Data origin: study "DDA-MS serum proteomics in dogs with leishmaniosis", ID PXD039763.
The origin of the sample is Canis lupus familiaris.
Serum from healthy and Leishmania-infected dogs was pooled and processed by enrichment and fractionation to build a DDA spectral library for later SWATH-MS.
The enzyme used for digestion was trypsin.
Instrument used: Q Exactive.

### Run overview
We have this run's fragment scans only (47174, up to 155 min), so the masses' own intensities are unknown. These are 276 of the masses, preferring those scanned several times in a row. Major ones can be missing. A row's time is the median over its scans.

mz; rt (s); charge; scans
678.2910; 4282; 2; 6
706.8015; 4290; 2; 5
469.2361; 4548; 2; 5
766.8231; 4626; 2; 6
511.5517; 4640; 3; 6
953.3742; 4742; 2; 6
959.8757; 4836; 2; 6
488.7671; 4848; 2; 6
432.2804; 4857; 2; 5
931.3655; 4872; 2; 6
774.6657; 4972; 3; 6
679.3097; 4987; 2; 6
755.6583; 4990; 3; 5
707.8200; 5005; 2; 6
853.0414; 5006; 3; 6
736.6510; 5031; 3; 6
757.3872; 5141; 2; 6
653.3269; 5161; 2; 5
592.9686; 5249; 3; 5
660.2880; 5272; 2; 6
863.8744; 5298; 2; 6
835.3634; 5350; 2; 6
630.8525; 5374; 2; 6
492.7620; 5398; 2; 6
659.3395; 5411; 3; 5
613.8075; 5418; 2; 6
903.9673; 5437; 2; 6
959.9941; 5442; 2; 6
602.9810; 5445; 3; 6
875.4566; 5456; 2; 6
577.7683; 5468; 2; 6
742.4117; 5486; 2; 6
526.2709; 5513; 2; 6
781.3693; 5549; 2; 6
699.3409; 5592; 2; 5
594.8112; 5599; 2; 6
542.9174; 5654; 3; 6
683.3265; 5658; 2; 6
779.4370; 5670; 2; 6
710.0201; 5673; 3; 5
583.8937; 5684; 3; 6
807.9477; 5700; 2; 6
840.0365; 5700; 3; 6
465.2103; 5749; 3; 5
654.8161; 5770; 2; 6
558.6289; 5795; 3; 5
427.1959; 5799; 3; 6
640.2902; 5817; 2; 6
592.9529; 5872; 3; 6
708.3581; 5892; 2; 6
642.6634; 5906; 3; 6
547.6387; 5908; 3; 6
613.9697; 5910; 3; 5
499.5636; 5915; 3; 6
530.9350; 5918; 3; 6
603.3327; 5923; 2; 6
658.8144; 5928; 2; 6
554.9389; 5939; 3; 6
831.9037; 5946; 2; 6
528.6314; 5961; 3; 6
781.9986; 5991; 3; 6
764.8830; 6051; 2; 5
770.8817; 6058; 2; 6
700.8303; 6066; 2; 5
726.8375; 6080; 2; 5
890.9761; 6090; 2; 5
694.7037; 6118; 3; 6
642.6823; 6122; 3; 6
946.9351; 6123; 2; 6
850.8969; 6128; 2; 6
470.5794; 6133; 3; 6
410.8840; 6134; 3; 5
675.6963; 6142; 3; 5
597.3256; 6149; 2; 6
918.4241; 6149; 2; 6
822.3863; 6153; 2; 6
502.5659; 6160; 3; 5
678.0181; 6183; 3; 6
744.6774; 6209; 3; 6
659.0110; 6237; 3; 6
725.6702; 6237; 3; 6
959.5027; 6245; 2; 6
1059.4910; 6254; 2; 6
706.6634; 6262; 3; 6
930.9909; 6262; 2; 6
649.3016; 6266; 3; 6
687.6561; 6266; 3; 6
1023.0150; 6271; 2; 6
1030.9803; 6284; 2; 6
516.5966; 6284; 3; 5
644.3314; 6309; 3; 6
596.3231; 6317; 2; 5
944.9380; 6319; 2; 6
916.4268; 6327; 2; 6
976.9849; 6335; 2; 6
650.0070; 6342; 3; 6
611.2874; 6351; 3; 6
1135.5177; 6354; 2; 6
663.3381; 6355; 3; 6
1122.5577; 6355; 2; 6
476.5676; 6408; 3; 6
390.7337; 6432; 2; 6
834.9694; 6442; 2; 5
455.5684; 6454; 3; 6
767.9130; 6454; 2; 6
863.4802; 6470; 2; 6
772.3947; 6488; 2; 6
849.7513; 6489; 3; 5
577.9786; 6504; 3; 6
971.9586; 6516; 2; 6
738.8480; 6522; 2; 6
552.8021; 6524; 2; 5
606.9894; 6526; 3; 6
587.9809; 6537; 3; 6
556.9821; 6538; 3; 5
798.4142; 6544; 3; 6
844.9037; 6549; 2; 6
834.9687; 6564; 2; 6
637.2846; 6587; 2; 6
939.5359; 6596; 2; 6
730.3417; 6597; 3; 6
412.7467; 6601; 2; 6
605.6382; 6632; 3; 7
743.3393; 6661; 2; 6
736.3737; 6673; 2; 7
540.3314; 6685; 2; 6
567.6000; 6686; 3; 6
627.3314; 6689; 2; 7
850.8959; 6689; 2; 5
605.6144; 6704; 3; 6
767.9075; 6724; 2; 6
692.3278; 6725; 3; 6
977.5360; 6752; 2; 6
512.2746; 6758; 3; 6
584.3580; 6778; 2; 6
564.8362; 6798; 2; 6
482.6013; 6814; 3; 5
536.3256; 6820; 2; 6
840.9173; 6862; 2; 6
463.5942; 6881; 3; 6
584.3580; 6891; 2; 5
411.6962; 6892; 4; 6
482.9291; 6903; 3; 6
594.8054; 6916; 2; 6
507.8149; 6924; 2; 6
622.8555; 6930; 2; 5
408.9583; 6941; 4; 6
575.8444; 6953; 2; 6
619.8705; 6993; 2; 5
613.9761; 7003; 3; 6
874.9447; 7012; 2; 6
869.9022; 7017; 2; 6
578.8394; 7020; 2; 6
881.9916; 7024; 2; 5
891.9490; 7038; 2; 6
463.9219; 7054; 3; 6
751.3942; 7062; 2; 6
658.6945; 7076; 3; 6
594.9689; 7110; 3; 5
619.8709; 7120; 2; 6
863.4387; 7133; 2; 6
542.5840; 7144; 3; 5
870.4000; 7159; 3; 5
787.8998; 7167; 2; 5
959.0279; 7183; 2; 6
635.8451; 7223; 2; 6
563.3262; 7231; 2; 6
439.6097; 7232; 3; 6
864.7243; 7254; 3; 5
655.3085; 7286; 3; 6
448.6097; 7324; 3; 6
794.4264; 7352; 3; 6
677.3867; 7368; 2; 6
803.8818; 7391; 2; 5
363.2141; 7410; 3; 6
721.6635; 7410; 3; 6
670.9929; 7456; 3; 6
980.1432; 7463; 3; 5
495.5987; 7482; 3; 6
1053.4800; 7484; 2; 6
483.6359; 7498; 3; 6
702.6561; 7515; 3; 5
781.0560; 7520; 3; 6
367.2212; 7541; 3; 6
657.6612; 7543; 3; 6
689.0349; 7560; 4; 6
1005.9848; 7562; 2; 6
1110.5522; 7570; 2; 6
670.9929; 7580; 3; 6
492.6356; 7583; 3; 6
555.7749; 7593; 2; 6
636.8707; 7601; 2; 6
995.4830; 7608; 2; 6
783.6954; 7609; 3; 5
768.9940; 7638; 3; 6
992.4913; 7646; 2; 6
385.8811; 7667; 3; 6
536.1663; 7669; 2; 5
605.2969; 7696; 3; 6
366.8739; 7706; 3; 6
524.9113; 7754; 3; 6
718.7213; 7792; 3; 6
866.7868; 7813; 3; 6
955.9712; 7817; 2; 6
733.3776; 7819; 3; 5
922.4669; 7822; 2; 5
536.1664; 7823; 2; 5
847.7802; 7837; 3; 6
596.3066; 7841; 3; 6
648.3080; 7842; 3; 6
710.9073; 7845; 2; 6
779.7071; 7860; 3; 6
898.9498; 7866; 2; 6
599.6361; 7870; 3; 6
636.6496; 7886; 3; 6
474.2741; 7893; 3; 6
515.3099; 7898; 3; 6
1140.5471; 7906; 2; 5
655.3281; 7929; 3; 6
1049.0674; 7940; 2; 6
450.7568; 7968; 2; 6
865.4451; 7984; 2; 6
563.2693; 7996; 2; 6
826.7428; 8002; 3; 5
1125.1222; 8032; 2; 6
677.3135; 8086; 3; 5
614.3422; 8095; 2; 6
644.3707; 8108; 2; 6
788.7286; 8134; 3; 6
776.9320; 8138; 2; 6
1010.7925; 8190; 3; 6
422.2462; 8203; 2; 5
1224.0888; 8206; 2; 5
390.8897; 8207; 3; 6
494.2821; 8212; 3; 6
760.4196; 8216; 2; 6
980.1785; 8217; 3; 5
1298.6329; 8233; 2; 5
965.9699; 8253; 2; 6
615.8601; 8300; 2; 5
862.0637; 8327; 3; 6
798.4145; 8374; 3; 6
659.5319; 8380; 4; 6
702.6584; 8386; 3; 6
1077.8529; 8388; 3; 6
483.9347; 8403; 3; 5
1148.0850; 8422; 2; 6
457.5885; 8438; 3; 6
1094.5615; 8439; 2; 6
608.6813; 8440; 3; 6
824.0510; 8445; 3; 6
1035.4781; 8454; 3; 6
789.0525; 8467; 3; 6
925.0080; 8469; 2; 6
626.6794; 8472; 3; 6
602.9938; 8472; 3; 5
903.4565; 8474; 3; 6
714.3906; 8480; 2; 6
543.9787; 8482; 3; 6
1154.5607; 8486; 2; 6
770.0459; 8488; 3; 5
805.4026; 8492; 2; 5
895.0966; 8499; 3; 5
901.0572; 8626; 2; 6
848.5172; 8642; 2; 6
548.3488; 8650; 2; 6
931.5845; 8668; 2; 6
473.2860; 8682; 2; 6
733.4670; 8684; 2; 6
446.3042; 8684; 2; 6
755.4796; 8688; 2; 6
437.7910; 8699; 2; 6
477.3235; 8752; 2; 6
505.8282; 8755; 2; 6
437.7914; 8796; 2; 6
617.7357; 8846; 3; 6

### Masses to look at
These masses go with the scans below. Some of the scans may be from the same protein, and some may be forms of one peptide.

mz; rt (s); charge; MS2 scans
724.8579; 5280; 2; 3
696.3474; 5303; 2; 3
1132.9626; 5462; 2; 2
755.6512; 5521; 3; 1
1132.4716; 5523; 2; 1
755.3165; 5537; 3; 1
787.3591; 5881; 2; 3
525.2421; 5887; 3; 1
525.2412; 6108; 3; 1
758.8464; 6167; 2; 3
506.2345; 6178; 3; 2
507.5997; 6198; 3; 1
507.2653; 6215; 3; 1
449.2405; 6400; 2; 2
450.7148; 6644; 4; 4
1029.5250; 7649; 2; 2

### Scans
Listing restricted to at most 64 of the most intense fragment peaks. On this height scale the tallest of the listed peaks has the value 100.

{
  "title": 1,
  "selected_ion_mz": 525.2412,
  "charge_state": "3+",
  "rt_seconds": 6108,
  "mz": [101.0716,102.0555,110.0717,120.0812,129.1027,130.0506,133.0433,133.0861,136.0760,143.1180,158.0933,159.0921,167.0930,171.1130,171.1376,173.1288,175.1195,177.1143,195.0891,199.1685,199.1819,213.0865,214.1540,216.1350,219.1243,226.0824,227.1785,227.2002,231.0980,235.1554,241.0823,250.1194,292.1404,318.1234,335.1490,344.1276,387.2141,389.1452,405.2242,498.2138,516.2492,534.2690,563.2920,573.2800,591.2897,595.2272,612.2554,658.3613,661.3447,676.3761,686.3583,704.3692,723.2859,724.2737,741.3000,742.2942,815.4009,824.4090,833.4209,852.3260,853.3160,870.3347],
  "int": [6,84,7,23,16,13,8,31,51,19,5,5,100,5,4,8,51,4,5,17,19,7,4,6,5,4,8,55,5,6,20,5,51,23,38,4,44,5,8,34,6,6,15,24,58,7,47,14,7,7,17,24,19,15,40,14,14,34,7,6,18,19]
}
Rank 1: H[Carbamidomethyl]PLEGLEENYC[Carbamidomethyl]R - possible, 50%; alternatively [Carbamidomethyl]-HPLEGLEENYC[Carbamidomethyl]R - unlikely, 35%
Localization is not certain.
From: Plasminogen (PLG, A0A8C0N481)
Assignments (first sequence):
  102.06 imm E
  110.07 imm H
  133.04 imm C(cam)
  136.08 imm Y
  143.12 int GL-CO
  158.09 y1-NH3
  167.09 a1
  171.11 int GL
  175.12 y1
  292.14 b2
  318.12 y2-NH3
  335.15 y2
  387.21 b3-H2O
  405.22 b3
  498.21 y3
  516.25 b4-H2O
  534.27 b4
  563.29 a5
  573.28 b5-H2O
  591.29 b5
  595.23 y4-NH3
  612.26 y4
  676.38 a6
  686.36 b6-H2O
  704.37 b6
  723.29 y5-H2O
  724.27 y5-NH3
  741.30 y5
  815.40 b7-H2O
  833.42 b7
  852.33 y6-H2O
  853.32 y6-NH3
  870.33 y6

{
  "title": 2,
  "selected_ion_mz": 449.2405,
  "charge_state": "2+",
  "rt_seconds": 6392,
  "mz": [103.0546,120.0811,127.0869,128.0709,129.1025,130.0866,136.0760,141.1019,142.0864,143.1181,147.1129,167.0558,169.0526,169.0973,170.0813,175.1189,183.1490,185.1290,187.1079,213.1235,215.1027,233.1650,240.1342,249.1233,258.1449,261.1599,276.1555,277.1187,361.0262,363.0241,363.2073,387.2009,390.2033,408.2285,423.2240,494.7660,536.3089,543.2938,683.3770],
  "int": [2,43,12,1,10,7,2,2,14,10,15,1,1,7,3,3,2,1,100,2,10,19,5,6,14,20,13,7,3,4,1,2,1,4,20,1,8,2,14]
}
Rank 1: DVFLFEK - confident, 99%
From: Plasminogen (PLG, A0A8C0N481)
Assignments:
  120.08 imm F
  129.10 y1-H2O
  130.09 y1-NH3
  147.11 y1
  187.11 a2
  215.10 b2
  233.17 int FL-CO
  249.12 int FE-CO
  258.14 y2-H2O
  261.16 int FL
  276.16 y2
  277.12 int FE
  390.20 int LFE
  408.23 int FLF
  423.22 y3
  536.31 y4
  683.38 y5

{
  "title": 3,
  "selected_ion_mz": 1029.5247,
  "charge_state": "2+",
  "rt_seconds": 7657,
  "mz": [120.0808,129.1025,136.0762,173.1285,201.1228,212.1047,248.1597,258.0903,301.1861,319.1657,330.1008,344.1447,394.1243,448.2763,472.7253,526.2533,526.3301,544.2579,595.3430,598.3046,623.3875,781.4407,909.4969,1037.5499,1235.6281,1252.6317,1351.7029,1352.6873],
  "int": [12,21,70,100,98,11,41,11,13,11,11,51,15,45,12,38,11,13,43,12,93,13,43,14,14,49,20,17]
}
Rank 1: SLLDDYVNTQGASVFSLTK - confident, 99%
From: Plasminogen (PLG, A0A8C0N481)
Assignments:
  120.08 imm F
  129.10 y1-H2O
  136.08 imm Y
  173.13 a2
  201.12 b2
  248.16 y2
  344.14 int LDD
  394.12 int DDY
  448.28 y4
  526.25 b5-H2O
  544.26 b5
  595.34 y5
  781.44 y7
  909.50 y9
  1037.55 y10
  1235.63 y12-NH3
  1252.63 y12
  1351.70 y13

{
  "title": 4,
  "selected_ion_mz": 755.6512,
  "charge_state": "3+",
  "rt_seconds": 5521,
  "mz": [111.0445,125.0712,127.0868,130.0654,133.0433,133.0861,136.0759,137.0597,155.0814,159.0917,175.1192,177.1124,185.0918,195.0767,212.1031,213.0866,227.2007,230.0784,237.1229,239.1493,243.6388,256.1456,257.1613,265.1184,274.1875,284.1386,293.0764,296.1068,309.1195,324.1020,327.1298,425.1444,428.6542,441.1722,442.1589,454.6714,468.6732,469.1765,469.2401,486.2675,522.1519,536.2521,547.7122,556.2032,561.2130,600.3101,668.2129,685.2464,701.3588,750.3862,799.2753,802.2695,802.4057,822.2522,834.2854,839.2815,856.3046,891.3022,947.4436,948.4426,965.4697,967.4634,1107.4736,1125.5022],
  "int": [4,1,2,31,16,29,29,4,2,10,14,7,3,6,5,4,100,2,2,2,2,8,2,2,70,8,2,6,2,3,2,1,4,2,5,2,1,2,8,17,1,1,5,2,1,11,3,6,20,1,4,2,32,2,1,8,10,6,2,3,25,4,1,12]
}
Rank 1: NPDNDENGPWC[Carbamidomethyl]YTTNPDVR at M+1 - confident, 99%
From: Plasminogen (PLG, A0A8C0N481)
Assignments:
  127.09 int GP-CO
  133.04 imm C(cam)
  136.08 imm Y
  155.08 int GP
  159.09 imm W
  175.12 y1
  185.09 int PD-CO
  195.08 b2-NH3
  212.10 b2
  213.09 int PD
  230.08 int DN
  237.12 int YT-CO
  243.64 y4++
  256.15 int PW-CO
  257.16 y2-NH3
  265.12 int YT
  274.19 y2
  284.14 int PW
  296.11 int C[Carbamidomethyl]Y-CO
  309.12 b3-H2O
  324.10 int C[Carbamidomethyl]Y
  327.13 b3
  441.17 b4
  442.16 int PDND
  469.24 y4-NH3
  486.27 y4
  556.20 b5
  600.31 y5
  668.21 b6-NH3
  685.25 b6
  701.36 y6
  802.41 y7
  839.28 b8-NH3
  856.30 b8
  948.44 y8-NH3
  965.47 y8
  1125.50 y9

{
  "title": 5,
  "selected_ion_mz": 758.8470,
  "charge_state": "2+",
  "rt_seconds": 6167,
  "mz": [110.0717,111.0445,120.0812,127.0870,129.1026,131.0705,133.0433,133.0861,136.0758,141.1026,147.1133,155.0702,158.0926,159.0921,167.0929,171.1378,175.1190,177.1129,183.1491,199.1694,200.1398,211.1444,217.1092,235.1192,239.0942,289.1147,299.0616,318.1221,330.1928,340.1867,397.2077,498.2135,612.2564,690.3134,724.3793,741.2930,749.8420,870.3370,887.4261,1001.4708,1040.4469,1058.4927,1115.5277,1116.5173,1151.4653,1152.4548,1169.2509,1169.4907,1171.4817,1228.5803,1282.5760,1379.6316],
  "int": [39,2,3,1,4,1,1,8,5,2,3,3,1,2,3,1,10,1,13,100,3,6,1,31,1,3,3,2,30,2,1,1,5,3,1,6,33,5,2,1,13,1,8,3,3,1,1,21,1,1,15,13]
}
Rank 1: HPLEGLEENYC[Carbamidomethyl]R - confident, 99%
From: Plasminogen (PLG, A0A8C0N481)
Assignments:
  110.07 imm H
  133.04 imm C(cam)
  136.08 imm Y
  158.09 y1-NH3
  175.12 y1
  183.15 int PL-CO
  211.14 int PL
  217.11 b2-H2O
  235.12 b2
  318.12 y2-NH3
  330.19 b3-H2O
  340.19 int PLE
  397.21 int PLEG
  498.21 y3
  612.26 y4
  690.31 y11++
  741.29 y5
  749.84 p-H2O++
  870.34 y6
  887.43 b8-H2O
  1001.47 b9-H2O
  1040.45 y8
  1152.45 y9-NH3
  1169.49 y9
  1282.58 y10
  1379.63 y11

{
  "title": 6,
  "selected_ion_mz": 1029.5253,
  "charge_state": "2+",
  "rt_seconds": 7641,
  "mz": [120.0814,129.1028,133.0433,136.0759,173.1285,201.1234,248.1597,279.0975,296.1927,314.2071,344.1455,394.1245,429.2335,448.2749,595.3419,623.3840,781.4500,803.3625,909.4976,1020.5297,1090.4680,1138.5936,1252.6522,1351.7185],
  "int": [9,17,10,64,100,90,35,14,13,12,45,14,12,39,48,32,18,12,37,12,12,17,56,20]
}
Same precursor as scan 3 and at about the same time. The peaks in common include scan 3's b2, y2, y4, y5, y7, y9, y12 and y13.
Rank 1: SLLDDYVNTQGASVFSLTK - confident, 99%
From: Plasminogen (PLG, A0A8C0N481)
Assignments:
  120.08 imm F
  129.10 y1-H2O
  136.08 imm Y
  173.13 a2
  201.12 b2
  248.16 y2
  279.10 int DY
  296.19 b3-H2O
  314.21 b3
  344.15 int LDD
  394.12 int DDY
  429.23 b4
  448.27 y4
  595.34 y5
  781.45 y7
  909.50 y9
  1252.65 y12
  1351.72 y13

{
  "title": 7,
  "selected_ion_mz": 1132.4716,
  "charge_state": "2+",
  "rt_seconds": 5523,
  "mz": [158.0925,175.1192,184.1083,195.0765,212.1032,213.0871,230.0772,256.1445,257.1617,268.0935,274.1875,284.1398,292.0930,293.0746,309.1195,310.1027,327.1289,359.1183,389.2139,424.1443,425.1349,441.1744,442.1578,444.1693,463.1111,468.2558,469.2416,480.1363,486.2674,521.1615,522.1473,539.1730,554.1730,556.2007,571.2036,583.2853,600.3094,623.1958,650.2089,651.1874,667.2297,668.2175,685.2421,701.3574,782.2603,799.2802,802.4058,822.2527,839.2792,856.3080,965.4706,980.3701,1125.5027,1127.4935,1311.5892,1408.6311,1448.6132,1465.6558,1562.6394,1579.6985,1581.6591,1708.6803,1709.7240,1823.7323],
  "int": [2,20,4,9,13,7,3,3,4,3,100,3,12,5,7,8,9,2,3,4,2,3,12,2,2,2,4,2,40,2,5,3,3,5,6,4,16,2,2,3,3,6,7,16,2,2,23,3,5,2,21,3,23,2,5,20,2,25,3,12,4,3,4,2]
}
Rank 1: NPDNDENGPWC[Carbamidomethyl]YTTNPDVR - confident, 99%
From: Plasminogen (PLG, A0A8C0N481)
Assignments:
  158.09 y1-NH3
  175.12 y1
  184.11 a2
  195.08 b2-NH3
  212.10 b2
  213.09 int PD
  230.08 int DN
  256.14 int PW-CO
  257.16 y2-NH3
  274.19 y2
  284.14 int PW
  309.12 b3-H2O
  310.10 b3-NH3
  327.13 b3
  359.12 int NDE
  389.21 y3
  424.14 b4-NH3
  441.17 b4
  442.16 int PDND
  444.17 int PWC[Carbamidomethyl]
  468.26 y4-H2O
  469.24 y4-NH3
  486.27 y4
  539.17 b5-NH3
  556.20 b5
  571.20 int PDNDE
  583.29 y5-NH3
  600.31 y5
  667.23 b6-H2O
  668.22 b6-NH3
  685.24 b6
  701.36 y6
  782.26 b7-NH3
  799.28 b7
  802.41 y7
  839.28 b8-NH3
  856.31 b8
  965.47 y8
  1125.50 y9
  1311.59 y10
  1408.63 y11
  1465.66 y12
  1579.70 y13

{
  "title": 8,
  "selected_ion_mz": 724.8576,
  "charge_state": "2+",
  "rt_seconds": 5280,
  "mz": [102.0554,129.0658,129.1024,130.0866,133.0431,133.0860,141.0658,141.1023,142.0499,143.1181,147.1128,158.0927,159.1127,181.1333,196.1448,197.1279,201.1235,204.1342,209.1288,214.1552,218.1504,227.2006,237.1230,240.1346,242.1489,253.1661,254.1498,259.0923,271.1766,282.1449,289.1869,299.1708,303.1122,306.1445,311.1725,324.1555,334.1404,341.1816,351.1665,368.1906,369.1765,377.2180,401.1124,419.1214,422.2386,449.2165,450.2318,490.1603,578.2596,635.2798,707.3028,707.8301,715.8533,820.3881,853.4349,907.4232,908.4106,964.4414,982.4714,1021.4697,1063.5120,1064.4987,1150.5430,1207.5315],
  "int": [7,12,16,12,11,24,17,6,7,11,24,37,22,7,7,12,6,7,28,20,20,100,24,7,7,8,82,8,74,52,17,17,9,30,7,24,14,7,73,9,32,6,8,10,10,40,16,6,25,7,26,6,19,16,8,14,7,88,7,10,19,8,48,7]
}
Rank 1: unidentified

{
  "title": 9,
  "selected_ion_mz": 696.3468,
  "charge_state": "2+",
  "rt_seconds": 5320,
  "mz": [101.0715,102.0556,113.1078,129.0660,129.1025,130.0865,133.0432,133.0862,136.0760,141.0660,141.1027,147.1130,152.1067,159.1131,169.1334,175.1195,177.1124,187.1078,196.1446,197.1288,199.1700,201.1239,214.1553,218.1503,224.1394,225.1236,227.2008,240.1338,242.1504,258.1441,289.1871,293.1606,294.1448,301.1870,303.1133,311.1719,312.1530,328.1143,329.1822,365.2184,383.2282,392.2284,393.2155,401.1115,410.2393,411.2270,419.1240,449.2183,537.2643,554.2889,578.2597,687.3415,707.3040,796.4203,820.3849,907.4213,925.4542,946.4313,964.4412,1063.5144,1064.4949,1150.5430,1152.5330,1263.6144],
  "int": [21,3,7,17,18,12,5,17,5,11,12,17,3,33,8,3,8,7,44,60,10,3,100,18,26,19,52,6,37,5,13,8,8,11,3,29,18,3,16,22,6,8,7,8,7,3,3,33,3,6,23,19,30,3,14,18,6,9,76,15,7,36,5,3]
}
Rank 1: QLSVGSIEEC[Carbamidomethyl]AAK - confident, 99%
From: Plasminogen (PLG, A0A8C0N481)
Assignments:
  101.07 a1
  102.06 imm E
  129.10 y1-H2O
  130.09 y1-NH3
  133.04 imm C(cam)
  147.11 y1
  159.11 int SV-CO
  187.11 int SV
  201.12 y2-NH3
  214.16 a2
  218.15 y2
  224.14 b2-H2O
  225.12 b2-NH3
  240.13 int GSI-H2O
  242.15 b2
  258.14 int GSI
  289.19 y3
  301.19 a3
  303.11 int C[Carbamidomethyl]AA
  311.17 b3-H2O
  312.15 b3-NH3
  329.18 b3
  401.11 int EEC[Carbamidomethyl]-H2O
  410.24 b4-H2O
  411.23 b4-NH3
  419.12 int EEC[Carbamidomethyl]
  449.22 y4
  554.29 b6-H2O
  578.26 y5
  687.34 p-H2O++
  707.30 y6
  796.42 b8-H2O
  820.38 y7
  907.42 y8
  946.43 y9-H2O
  964.44 y9
  1063.51 y10
  1150.54 y11

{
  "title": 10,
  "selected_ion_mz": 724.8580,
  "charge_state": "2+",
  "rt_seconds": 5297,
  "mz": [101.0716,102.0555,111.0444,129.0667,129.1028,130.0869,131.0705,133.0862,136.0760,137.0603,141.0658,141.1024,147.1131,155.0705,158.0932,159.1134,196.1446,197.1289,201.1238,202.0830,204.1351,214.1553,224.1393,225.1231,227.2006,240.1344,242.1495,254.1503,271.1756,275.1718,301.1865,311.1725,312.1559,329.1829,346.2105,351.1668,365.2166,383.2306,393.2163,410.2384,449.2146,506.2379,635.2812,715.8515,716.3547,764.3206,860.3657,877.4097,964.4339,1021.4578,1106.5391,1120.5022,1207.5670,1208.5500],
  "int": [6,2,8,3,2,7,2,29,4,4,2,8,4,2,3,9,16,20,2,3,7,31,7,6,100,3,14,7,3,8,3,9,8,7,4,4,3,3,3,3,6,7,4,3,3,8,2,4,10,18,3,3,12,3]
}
Rank 1: none found

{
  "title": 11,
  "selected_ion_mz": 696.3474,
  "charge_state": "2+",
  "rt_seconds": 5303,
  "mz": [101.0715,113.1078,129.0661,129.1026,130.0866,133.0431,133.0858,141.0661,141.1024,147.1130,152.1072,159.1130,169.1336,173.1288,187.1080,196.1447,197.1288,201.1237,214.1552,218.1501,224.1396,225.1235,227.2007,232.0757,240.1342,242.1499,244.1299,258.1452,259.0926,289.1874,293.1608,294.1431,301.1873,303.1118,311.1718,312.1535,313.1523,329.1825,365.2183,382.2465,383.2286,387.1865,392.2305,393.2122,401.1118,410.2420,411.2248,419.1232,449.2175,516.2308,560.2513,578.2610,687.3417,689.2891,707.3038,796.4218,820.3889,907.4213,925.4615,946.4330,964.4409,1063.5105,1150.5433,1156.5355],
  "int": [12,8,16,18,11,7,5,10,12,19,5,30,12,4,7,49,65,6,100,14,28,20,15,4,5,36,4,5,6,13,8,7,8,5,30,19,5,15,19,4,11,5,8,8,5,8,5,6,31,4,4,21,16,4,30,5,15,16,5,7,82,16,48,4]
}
Same precursor as scan 9 and at about the same time. The peaks in common include that scan's y4, y5, y6, y7, y8, y9, y10 and y11.
Rank 1: QLSVGSIEEC[Carbamidomethyl]AAK - confident, 99%
From: Plasminogen (PLG, A0A8C0N481)
Assignments:
  101.07 a1
  129.10 y1-H2O
  130.09 y1-NH3
  133.04 imm C(cam)
  147.11 y1
  159.11 int SV-CO
  187.11 int SV
  201.12 y2-NH3
  214.16 a2
  218.15 y2
  224.14 b2-H2O
  225.12 b2-NH3
  232.08 int C[Carbamidomethyl]A
  240.13 int GSI-H2O
  242.15 b2
  244.13 int SVG
  258.15 int GSI
  259.09 int EE
  289.19 y3
  301.19 a3
  303.11 int C[Carbamidomethyl]AA
  311.17 b3-H2O
  312.15 b3-NH3
  329.18 b3
  387.19 int GSIE
  401.11 int EEC[Carbamidomethyl]-H2O
  410.24 b4-H2O
  411.22 b4-NH3
  419.12 int EEC[Carbamidomethyl]
  449.22 y4
  560.25 y5-H2O
  578.26 y5
  687.34 p-H2O++
  689.29 y6-H2O
  707.30 y6
  796.42 b8-H2O
  820.39 y7
  907.42 y8
  925.46 b9-H2O
  946.43 y9-H2O
  964.44 y9
  1063.51 y10
  1150.54 y11
  1156.54 b11-H2O

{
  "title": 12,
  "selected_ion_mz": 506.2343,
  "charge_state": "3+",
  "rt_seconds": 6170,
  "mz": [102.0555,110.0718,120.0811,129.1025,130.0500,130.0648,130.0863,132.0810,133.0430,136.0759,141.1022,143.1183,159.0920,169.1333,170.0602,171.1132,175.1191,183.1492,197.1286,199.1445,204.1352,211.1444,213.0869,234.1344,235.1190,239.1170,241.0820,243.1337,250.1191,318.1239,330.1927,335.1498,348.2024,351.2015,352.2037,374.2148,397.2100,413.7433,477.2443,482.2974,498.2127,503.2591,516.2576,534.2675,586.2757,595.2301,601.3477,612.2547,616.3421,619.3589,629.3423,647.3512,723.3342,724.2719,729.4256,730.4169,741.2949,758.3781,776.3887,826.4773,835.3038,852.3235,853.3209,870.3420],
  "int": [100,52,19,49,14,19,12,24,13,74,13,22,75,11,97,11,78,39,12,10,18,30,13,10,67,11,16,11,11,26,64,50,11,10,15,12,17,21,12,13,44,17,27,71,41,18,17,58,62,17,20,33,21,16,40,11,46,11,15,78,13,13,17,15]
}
Same neutral mass as scan 5, in a different charge state and at about the same time. Shared peaks include that scan's b2, y1, y3, y4, y5 and y6.
Rank 1: HPLEGLEENYC[Carbamidomethyl]R - confident, 99%
From: Plasminogen (PLG, A0A8C0N481)
Assignments:
  102.06 imm E
  110.07 imm H
  133.04 imm C(cam)
  136.08 imm Y
  143.12 int GL-CO
  171.11 int GL
  175.12 y1
  183.15 int PL-CO
  211.14 int PL
  235.12 b2
  243.13 int LE
  318.12 y2-NH3
  330.19 b3-H2O
  335.15 y2
  348.20 b3
  397.21 int PLEG
  477.24 b4
  498.21 y3
  516.26 b5-H2O
  534.27 b5
  595.23 y4-NH3
  612.25 y4
  619.36 a6
  629.34 b6-H2O
  647.35 b6
  724.27 y5-NH3
  741.29 y5
  758.38 b7-H2O
  776.39 b7
  852.32 y6-H2O
  853.32 y6-NH3
  870.34 y6

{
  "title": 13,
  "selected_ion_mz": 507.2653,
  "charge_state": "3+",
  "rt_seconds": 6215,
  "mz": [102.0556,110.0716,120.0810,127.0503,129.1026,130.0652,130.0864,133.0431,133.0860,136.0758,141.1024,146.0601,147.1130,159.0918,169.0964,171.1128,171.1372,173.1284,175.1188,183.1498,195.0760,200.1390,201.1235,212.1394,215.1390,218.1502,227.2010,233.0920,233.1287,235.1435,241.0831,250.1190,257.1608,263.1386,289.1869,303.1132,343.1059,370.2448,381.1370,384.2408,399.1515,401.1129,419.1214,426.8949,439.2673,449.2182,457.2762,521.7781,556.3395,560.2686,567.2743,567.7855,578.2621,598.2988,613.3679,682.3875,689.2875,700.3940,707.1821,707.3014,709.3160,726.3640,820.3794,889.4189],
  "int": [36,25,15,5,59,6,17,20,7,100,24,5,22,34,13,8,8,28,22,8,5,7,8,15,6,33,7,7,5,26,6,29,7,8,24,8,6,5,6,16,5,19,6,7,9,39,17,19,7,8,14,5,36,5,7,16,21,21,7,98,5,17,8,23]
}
Relative to scan 11, this peptide measures about 128.09 Da heavier. The peaks in common include that scan's y1, y2, y3, y4, y5, y6 and y7. Shifted by that mass: that scan's b2 to 370.24 (b3 here), b3 to 457.28 (b4 here).
Rank 1: KQLSVGSIEEC[Carbamidomethyl]AAK - confident, 99%
From: Plasminogen (PLG, A0A8C0N481)
Assignments:
  102.06 imm E
  120.08 b2-H2O++
  129.10 y1-H2O
  130.09 y1-NH3
  133.04 imm C(cam)
  147.11 y1
  200.14 y2-H2O
  201.12 y2-NH3
  218.15 y2
  257.16 b2
  289.19 y3
  303.11 int C[Carbamidomethyl]AA
  370.24 b3
  401.11 int EEC[Carbamidomethyl]-H2O
  419.12 int EEC[Carbamidomethyl]
  439.27 b4-H2O
  449.22 y4
  457.28 b4
  556.34 b5
  578.26 y5
  613.37 b6
  682.39 b7-H2O
  689.29 y6-H2O
  700.39 b7
  707.30 y6
  820.38 y7

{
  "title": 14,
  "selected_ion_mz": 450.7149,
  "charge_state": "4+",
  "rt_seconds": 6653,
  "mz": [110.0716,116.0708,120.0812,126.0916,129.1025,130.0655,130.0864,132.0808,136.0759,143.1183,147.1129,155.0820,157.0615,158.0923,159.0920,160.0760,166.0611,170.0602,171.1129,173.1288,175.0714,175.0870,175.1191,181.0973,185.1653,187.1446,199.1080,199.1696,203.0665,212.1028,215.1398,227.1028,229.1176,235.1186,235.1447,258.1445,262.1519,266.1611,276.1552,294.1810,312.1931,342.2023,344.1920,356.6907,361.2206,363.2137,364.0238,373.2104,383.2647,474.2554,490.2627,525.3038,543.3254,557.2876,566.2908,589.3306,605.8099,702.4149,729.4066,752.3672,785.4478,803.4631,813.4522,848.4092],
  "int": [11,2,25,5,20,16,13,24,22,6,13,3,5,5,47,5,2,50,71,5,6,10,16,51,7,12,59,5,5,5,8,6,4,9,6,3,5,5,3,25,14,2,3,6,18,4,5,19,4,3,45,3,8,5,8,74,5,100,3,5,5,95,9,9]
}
Rank 1: WSDNSPHKPNYTPEK - confident, 99%
From: Plasminogen (PLG, A0A8C0N481)
Assignments:
  110.07 imm H
  129.10 y1-H2O
  130.07 y2-NH3++
  130.09 y1-NH3
  136.08 imm Y
  147.11 y1
  159.09 imm W
  229.12 y4-NH3++
  258.14 y2-H2O
  276.16 y2
  373.21 y3
  474.26 y4
  557.29 y9++
  605.81 y10++
  848.41 y7

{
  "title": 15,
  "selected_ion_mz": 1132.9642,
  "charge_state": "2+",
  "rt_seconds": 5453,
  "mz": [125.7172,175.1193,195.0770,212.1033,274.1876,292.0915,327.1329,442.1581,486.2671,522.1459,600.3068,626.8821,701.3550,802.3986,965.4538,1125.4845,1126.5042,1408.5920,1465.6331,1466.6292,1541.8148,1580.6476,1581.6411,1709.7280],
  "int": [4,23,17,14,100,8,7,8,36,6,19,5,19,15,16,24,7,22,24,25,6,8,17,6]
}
Relative to scan 7, this peptide measures about 0.99 Da heavier. Shared peaks include scan 7's y2, y4, y5, y6, y7, y8, y9 and y12.
Rank 1: NPDNDEN[Deamidated]GPWC[Carbamidomethyl]YTTNPDVR - likely, 70%; alternatively NPDN[Deamidated]DENGPWC[Carbamidomethyl]YTTNPDVR - unlikely, 20%
From: Plasminogen (PLG, A0A8C0N481)
Assignments (first sequence):
  175.12 y1
  195.08 b2-NH3
  212.10 b2
  274.19 y2
  327.13 b3
  442.16 int PDND
  486.27 y4
  600.31 y5
  701.36 y6
  802.40 y7
  965.45 y8
  1125.48 y9
  1465.63 y12
  1466.63 y12 13C
  1709.73 y14

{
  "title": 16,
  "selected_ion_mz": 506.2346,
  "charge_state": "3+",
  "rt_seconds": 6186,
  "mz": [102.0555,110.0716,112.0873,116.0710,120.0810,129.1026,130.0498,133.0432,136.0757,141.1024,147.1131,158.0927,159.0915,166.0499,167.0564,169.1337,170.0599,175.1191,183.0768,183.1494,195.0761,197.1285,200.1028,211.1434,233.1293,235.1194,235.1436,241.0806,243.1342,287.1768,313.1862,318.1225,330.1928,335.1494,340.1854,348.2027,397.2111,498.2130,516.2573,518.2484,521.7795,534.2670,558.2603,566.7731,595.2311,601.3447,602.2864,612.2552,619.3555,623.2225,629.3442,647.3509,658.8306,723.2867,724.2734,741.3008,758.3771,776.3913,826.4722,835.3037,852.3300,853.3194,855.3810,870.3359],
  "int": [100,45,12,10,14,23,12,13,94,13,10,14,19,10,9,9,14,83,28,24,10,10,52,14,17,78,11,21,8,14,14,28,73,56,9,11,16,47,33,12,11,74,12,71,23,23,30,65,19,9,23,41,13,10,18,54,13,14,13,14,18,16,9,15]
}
Same precursor as scan 12 and at about the same time. Shared peaks include that scan's b6, b7, y1, y2, y3, y4, y5 and y6.
Rank 1: HPLEGLEENYC[Carbamidomethyl]R - confident, 99%
From: Plasminogen (PLG, A0A8C0N481)
Assignments:
  102.06 imm E
  110.07 imm H
  112.09 imm R-NH3
  133.04 imm C(cam)
  136.08 imm Y
  158.09 y1-NH3
  175.12 y1
  183.15 int PL-CO
  211.14 int PL
  235.12 b2
  243.13 int LE
  318.12 y2-NH3
  330.19 b3-H2O
  335.15 y2
  340.19 int PLE
  348.20 b3
  397.21 int PLEG
  498.21 y3
  516.26 b5-H2O
  534.27 b5
  595.23 y4-NH3
  612.26 y4
  619.36 a6
  629.34 b6-H2O
  647.35 b6
  723.29 y5-H2O
  724.27 y5-NH3
  741.30 y5
  758.38 b7-H2O
  776.39 b7
  852.33 y6-H2O
  853.32 y6-NH3
  870.34 y6

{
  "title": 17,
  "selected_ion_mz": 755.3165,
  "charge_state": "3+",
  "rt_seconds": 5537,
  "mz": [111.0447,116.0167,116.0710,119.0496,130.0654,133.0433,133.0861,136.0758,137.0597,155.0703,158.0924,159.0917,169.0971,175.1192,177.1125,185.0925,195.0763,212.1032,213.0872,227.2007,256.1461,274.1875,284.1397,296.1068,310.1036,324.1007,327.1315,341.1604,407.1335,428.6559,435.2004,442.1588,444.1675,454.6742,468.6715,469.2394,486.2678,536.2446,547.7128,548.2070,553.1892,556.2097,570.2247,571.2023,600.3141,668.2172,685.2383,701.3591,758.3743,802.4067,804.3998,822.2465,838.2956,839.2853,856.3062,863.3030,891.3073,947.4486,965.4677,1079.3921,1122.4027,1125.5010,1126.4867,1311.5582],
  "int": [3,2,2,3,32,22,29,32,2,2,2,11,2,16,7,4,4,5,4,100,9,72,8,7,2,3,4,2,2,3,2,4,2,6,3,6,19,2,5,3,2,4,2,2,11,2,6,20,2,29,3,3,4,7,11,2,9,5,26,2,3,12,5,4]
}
Same neutral mass as scan 7, at another charge and at about the same time. Shared peaks include that scan's y1, y2, y4, y5, y6, y7, y8 and y9.
Rank 1: NPDNDENGPWC[Carbamidomethyl]YTTNPDVR - confident, 99%
From: Plasminogen (PLG, A0A8C0N481)
Assignments:
  133.04 imm C(cam)
  136.08 imm Y
  158.09 y1-NH3
  159.09 imm W
  175.12 y1
  185.09 int PD-CO
  195.08 b2-NH3
  212.10 b2
  213.09 int PD
  256.15 int PW-CO
  274.19 y2
  284.14 int PW
  296.11 int C[Carbamidomethyl]Y-CO
  310.10 b3-NH3
  324.10 int C[Carbamidomethyl]Y
  327.13 b3
  341.16 int GPW
  442.16 int PDND
  444.17 int PWC[Carbamidomethyl]
  469.24 y4-NH3
  486.27 y4
  571.20 int PDNDE
  600.31 y5
  668.22 b6-NH3
  685.24 b6
  701.36 y6
  802.41 y7
  838.30 b8-H2O
  839.29 b8-NH3
  856.31 b8
  965.47 y8
  1122.40 b10-NH3
  1125.50 y9

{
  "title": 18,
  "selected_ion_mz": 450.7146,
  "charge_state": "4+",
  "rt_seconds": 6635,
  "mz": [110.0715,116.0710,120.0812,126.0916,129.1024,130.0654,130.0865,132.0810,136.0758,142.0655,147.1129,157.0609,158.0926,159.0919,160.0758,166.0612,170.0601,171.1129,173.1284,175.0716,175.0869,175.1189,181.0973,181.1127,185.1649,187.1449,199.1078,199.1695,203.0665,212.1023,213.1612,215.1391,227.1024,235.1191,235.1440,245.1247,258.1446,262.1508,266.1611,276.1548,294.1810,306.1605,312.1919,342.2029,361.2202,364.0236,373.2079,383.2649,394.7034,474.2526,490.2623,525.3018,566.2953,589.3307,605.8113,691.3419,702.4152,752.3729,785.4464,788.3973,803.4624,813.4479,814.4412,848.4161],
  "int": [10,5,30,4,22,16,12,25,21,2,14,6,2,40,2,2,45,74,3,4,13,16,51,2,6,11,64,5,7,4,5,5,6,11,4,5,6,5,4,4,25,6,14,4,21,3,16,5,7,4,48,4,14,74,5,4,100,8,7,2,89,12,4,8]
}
The same precursor as scan 14 and at about the same time. Shared peaks include that scan's y1, y2, y3, y4, y7 and y10++.
Rank 1: WSDNSPHKPNYTPEK - probable, 90%
From: Plasminogen (PLG, A0A8C0N481)
Assignments:
  110.07 imm H
  129.10 y1-H2O
  130.09 y1-NH3
  136.08 imm Y
  147.11 y1
  159.09 imm W
  258.14 y2-H2O
  276.15 y2
  373.21 y3
  474.25 y4
  605.81 y10++
  848.42 y7

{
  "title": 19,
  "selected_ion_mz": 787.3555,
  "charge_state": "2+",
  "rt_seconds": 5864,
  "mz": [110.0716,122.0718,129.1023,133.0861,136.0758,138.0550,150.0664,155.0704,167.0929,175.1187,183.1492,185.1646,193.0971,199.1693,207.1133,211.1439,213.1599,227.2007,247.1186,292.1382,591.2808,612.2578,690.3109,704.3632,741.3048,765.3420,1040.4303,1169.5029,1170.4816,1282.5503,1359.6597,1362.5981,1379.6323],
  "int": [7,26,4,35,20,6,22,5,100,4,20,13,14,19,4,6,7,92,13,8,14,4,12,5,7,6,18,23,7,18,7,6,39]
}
Relative to scan 16, the neutral mass is about 57.01 Da heavier. Shared peaks include scan 16's y1, y4 and y5. Moved by the same mass: that scan's b2 to 292.14, b5 to 591.28, b6 to 704.36.
Rank 1: H[Carbamidomethyl]PLEGLEENYC[Carbamidomethyl]R - possible, 50%; alternatively [Carbamidomethyl]-HPLEGLEENYC[Carbamidomethyl]R - possible, 40%
Localization is not certain.
From: Plasminogen (PLG, A0A8C0N481)
Assignments (first sequence):
  110.07 imm H
  136.08 imm Y
  167.09 a1
  175.12 y1
  183.15 int PL-CO
  211.14 int PL
  292.14 b2
  591.28 b5
  612.26 y4
  690.31 y11++
  704.36 b6
  741.30 y5
  1040.43 y8
  1169.50 y9
  1282.55 y10
  1362.60 y11-NH3
  1379.63 y11

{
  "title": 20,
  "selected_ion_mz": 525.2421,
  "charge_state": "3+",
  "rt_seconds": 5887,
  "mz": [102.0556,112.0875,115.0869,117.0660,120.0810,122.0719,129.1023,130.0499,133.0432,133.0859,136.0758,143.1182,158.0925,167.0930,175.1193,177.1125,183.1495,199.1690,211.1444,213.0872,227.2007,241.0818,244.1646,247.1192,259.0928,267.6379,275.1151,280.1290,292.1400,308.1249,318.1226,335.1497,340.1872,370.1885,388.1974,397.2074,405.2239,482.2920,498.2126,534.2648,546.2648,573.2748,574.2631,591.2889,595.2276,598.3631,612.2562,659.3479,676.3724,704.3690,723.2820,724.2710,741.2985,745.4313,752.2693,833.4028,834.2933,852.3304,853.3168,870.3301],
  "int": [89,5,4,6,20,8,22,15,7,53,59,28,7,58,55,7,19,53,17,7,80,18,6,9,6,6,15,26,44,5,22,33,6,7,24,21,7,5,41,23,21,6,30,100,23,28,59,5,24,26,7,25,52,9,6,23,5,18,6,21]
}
Relative to scan 16, the neutral mass is about 57.02 Da heavier. The peaks in common include that scan's y1, y2, y3, y4 and y5. Moved by the same mass: scan 16's b2 to 292.14, b3 to 405.22, b5 to 591.29, b6 to 704.37.
Rank 1: H[Carbamidomethyl]PLEGLEENYC[Carbamidomethyl]R - likely, 65%; alternatively [Carbamidomethyl]-HPLEGLEENYC[Carbamidomethyl]R - unlikely, 5%
Localization is not certain.
From: Plasminogen (PLG, A0A8C0N481), if the peptide is right
Assignments (first sequence):
  102.06 imm E
  112.09 imm R-NH3
  133.04 imm C(cam)
  136.08 imm Y
  158.09 y1-NH3
  167.09 a1
  175.12 y1
  183.15 int PL-CO
  211.14 int PL
  241.08 int EE-H2O
  259.09 int EE
  267.64 b4++
  292.14 b2
  318.12 y2-NH3
  335.15 y2
  340.19 int PLE
  397.21 int PLEG
  405.22 b3
  498.21 y3
  534.26 b4
  573.27 b5-H2O
  591.29 b5
  595.23 y4-NH3
  612.26 y4
  676.37 a6
  704.37 b6
  723.28 y5-H2O
  724.27 y5-NH3
  741.30 y5
  852.33 y6-H2O
  853.32 y6-NH3

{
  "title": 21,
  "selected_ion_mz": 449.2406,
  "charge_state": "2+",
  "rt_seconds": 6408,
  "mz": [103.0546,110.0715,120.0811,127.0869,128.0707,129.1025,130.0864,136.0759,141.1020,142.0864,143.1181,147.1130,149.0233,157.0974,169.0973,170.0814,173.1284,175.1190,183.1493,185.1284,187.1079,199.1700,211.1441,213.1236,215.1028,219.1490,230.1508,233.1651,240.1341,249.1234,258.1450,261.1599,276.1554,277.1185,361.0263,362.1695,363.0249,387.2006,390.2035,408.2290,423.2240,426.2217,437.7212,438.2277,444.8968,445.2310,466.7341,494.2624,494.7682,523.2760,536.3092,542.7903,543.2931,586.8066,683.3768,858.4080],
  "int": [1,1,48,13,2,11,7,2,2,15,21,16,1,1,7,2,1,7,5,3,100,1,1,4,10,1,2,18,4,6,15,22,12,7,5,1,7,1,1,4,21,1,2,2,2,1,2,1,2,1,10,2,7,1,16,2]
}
The same precursor as scan 2 and at about the same time. Shared peaks include that scan's b2, y1, y2, y3, y4 and y5.
Rank 1: DVFLFEK - probable, 95%
From: Plasminogen (PLG, A0A8C0N481)
Assignments:
  120.08 imm F
  129.10 y1-H2O
  130.09 y1-NH3
  147.11 y1
  187.11 a2
  215.10 b2
  233.17 int FL-CO
  249.12 int FE-CO
  258.15 y2-H2O
  261.16 int FL
  276.16 y2
  277.12 int FE
  362.17 b3
  390.20 int LFE
  408.23 int FLF
  423.22 y3
  536.31 y4
  683.38 y5

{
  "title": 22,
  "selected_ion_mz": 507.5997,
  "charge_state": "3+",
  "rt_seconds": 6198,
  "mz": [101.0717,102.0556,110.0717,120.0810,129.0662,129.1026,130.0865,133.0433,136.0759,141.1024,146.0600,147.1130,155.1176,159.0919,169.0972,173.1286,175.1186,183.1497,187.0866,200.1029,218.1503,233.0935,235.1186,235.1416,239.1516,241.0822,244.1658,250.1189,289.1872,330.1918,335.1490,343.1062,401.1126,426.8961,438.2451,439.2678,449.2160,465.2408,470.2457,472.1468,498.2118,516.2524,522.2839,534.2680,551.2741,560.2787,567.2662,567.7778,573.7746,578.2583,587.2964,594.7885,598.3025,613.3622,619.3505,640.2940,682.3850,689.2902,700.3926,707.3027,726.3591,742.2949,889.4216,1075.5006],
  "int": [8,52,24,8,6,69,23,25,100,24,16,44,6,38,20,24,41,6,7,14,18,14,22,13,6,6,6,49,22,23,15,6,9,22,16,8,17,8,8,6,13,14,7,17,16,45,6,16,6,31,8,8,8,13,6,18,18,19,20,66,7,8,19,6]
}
Rank 1: KQLSVGSIEEC[Carbamidomethyl]AAK at M+1 - confident, 99%
From: Plasminogen (PLG, A0A8C0N481)
Assignments:
  101.07 imm Q
  102.06 imm E
  120.08 b2-H2O++
  129.10 y1-H2O
  130.09 y1-NH3
  133.04 imm C(cam)
  147.11 y1
  218.15 y2
  239.15 b2-H2O
  289.19 y3
  439.27 b4-H2O
  449.22 y4
  567.27 y11-NH3++
  578.26 y5
  613.36 b6
  682.39 b7-H2O
  689.29 y6-H2O
  700.39 b7
  707.30 y6
  889.42 y8-H2O

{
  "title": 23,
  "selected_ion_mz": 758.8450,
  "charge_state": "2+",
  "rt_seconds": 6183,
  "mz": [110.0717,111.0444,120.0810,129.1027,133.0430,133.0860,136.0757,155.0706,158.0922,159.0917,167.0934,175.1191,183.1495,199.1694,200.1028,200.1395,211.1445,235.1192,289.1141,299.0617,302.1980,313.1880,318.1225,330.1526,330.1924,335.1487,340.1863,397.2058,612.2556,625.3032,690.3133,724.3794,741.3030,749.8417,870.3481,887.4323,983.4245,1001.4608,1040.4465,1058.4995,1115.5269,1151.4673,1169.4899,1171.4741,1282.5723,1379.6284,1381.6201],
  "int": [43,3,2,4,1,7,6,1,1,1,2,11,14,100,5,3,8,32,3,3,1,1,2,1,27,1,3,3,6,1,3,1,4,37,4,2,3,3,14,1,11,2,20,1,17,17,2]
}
The same precursor as scan 5 and at about the same time. The peaks in common include that scan's y4, y5, y6, y8, y9, y10, y11 and y11++.
Rank 1: HPLEGLEENYC[Carbamidomethyl]R - confident, 99%
From: Plasminogen (PLG, A0A8C0N481)
Assignments:
  110.07 imm H
  133.04 imm C(cam)
  136.08 imm Y
  158.09 y1-NH3
  175.12 y1
  183.15 int PL-CO
  211.14 int PL
  235.12 b2
  318.12 y2-NH3
  330.19 b3-H2O
  335.15 y2
  340.19 int PLE
  397.21 int PLEG
  612.26 y4
  690.31 y11++
  741.30 y5
  749.84 p-H2O++
  870.35 y6
  887.43 b8-H2O
  983.42 y7
  1001.46 b9-H2O
  1040.45 y8
  1169.49 y9
  1282.57 y10
  1379.63 y11

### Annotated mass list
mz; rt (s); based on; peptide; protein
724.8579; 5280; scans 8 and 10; no label; -
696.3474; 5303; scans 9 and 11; QLSVGSIEEC[Carbamidomethyl]AAK; PLG
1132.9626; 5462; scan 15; NPDNDEN[Deamidated]GPWC[Carbamidomethyl]YTTNPDVR (uncertain); PLG
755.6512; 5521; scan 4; NPDNDENGPWC[Carbamidomethyl]YTTNPDVR at M+1; PLG
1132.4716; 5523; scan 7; NPDNDENGPWC[Carbamidomethyl]YTTNPDVR; PLG
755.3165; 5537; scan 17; NPDNDENGPWC[Carbamidomethyl]YTTNPDVR; PLG
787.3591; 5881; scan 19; H[Carbamidomethyl]PLEGLEENYC[Carbamidomethyl]R (site uncertain); PLG
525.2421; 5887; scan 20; H[Carbamidomethyl]PLEGLEENYC[Carbamidomethyl]R (uncertain); PLG, if the peptide is right
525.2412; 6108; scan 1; H[Carbamidomethyl]PLEGLEENYC[Carbamidomethyl]R (site uncertain); PLG
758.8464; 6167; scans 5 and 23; HPLEGLEENYC[Carbamidomethyl]R; PLG
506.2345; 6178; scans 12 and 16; HPLEGLEENYC[Carbamidomethyl]R; PLG
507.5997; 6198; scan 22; KQLSVGSIEEC[Carbamidomethyl]AAK at M+1; PLG
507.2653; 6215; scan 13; KQLSVGSIEEC[Carbamidomethyl]AAK; PLG
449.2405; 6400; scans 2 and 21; DVFLFEK; PLG
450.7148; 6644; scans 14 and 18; WSDNSPHKPNYTPEK; PLG
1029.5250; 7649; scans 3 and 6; SLLDDYVNTQGASVFSLTK; PLG

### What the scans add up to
- Scans 1, 2, 3, 4, 5, 6, 7, 9, 11, 12, 13, 14, 15, 16, 17, 18, 19, 21, 22 and 23: 7 peptides of Plasminogen (PLG, A0A8C0N481). These scans cover residues 20-52, 90-96 and 127-172 of its 812 residues. Scan 20 may belong here too.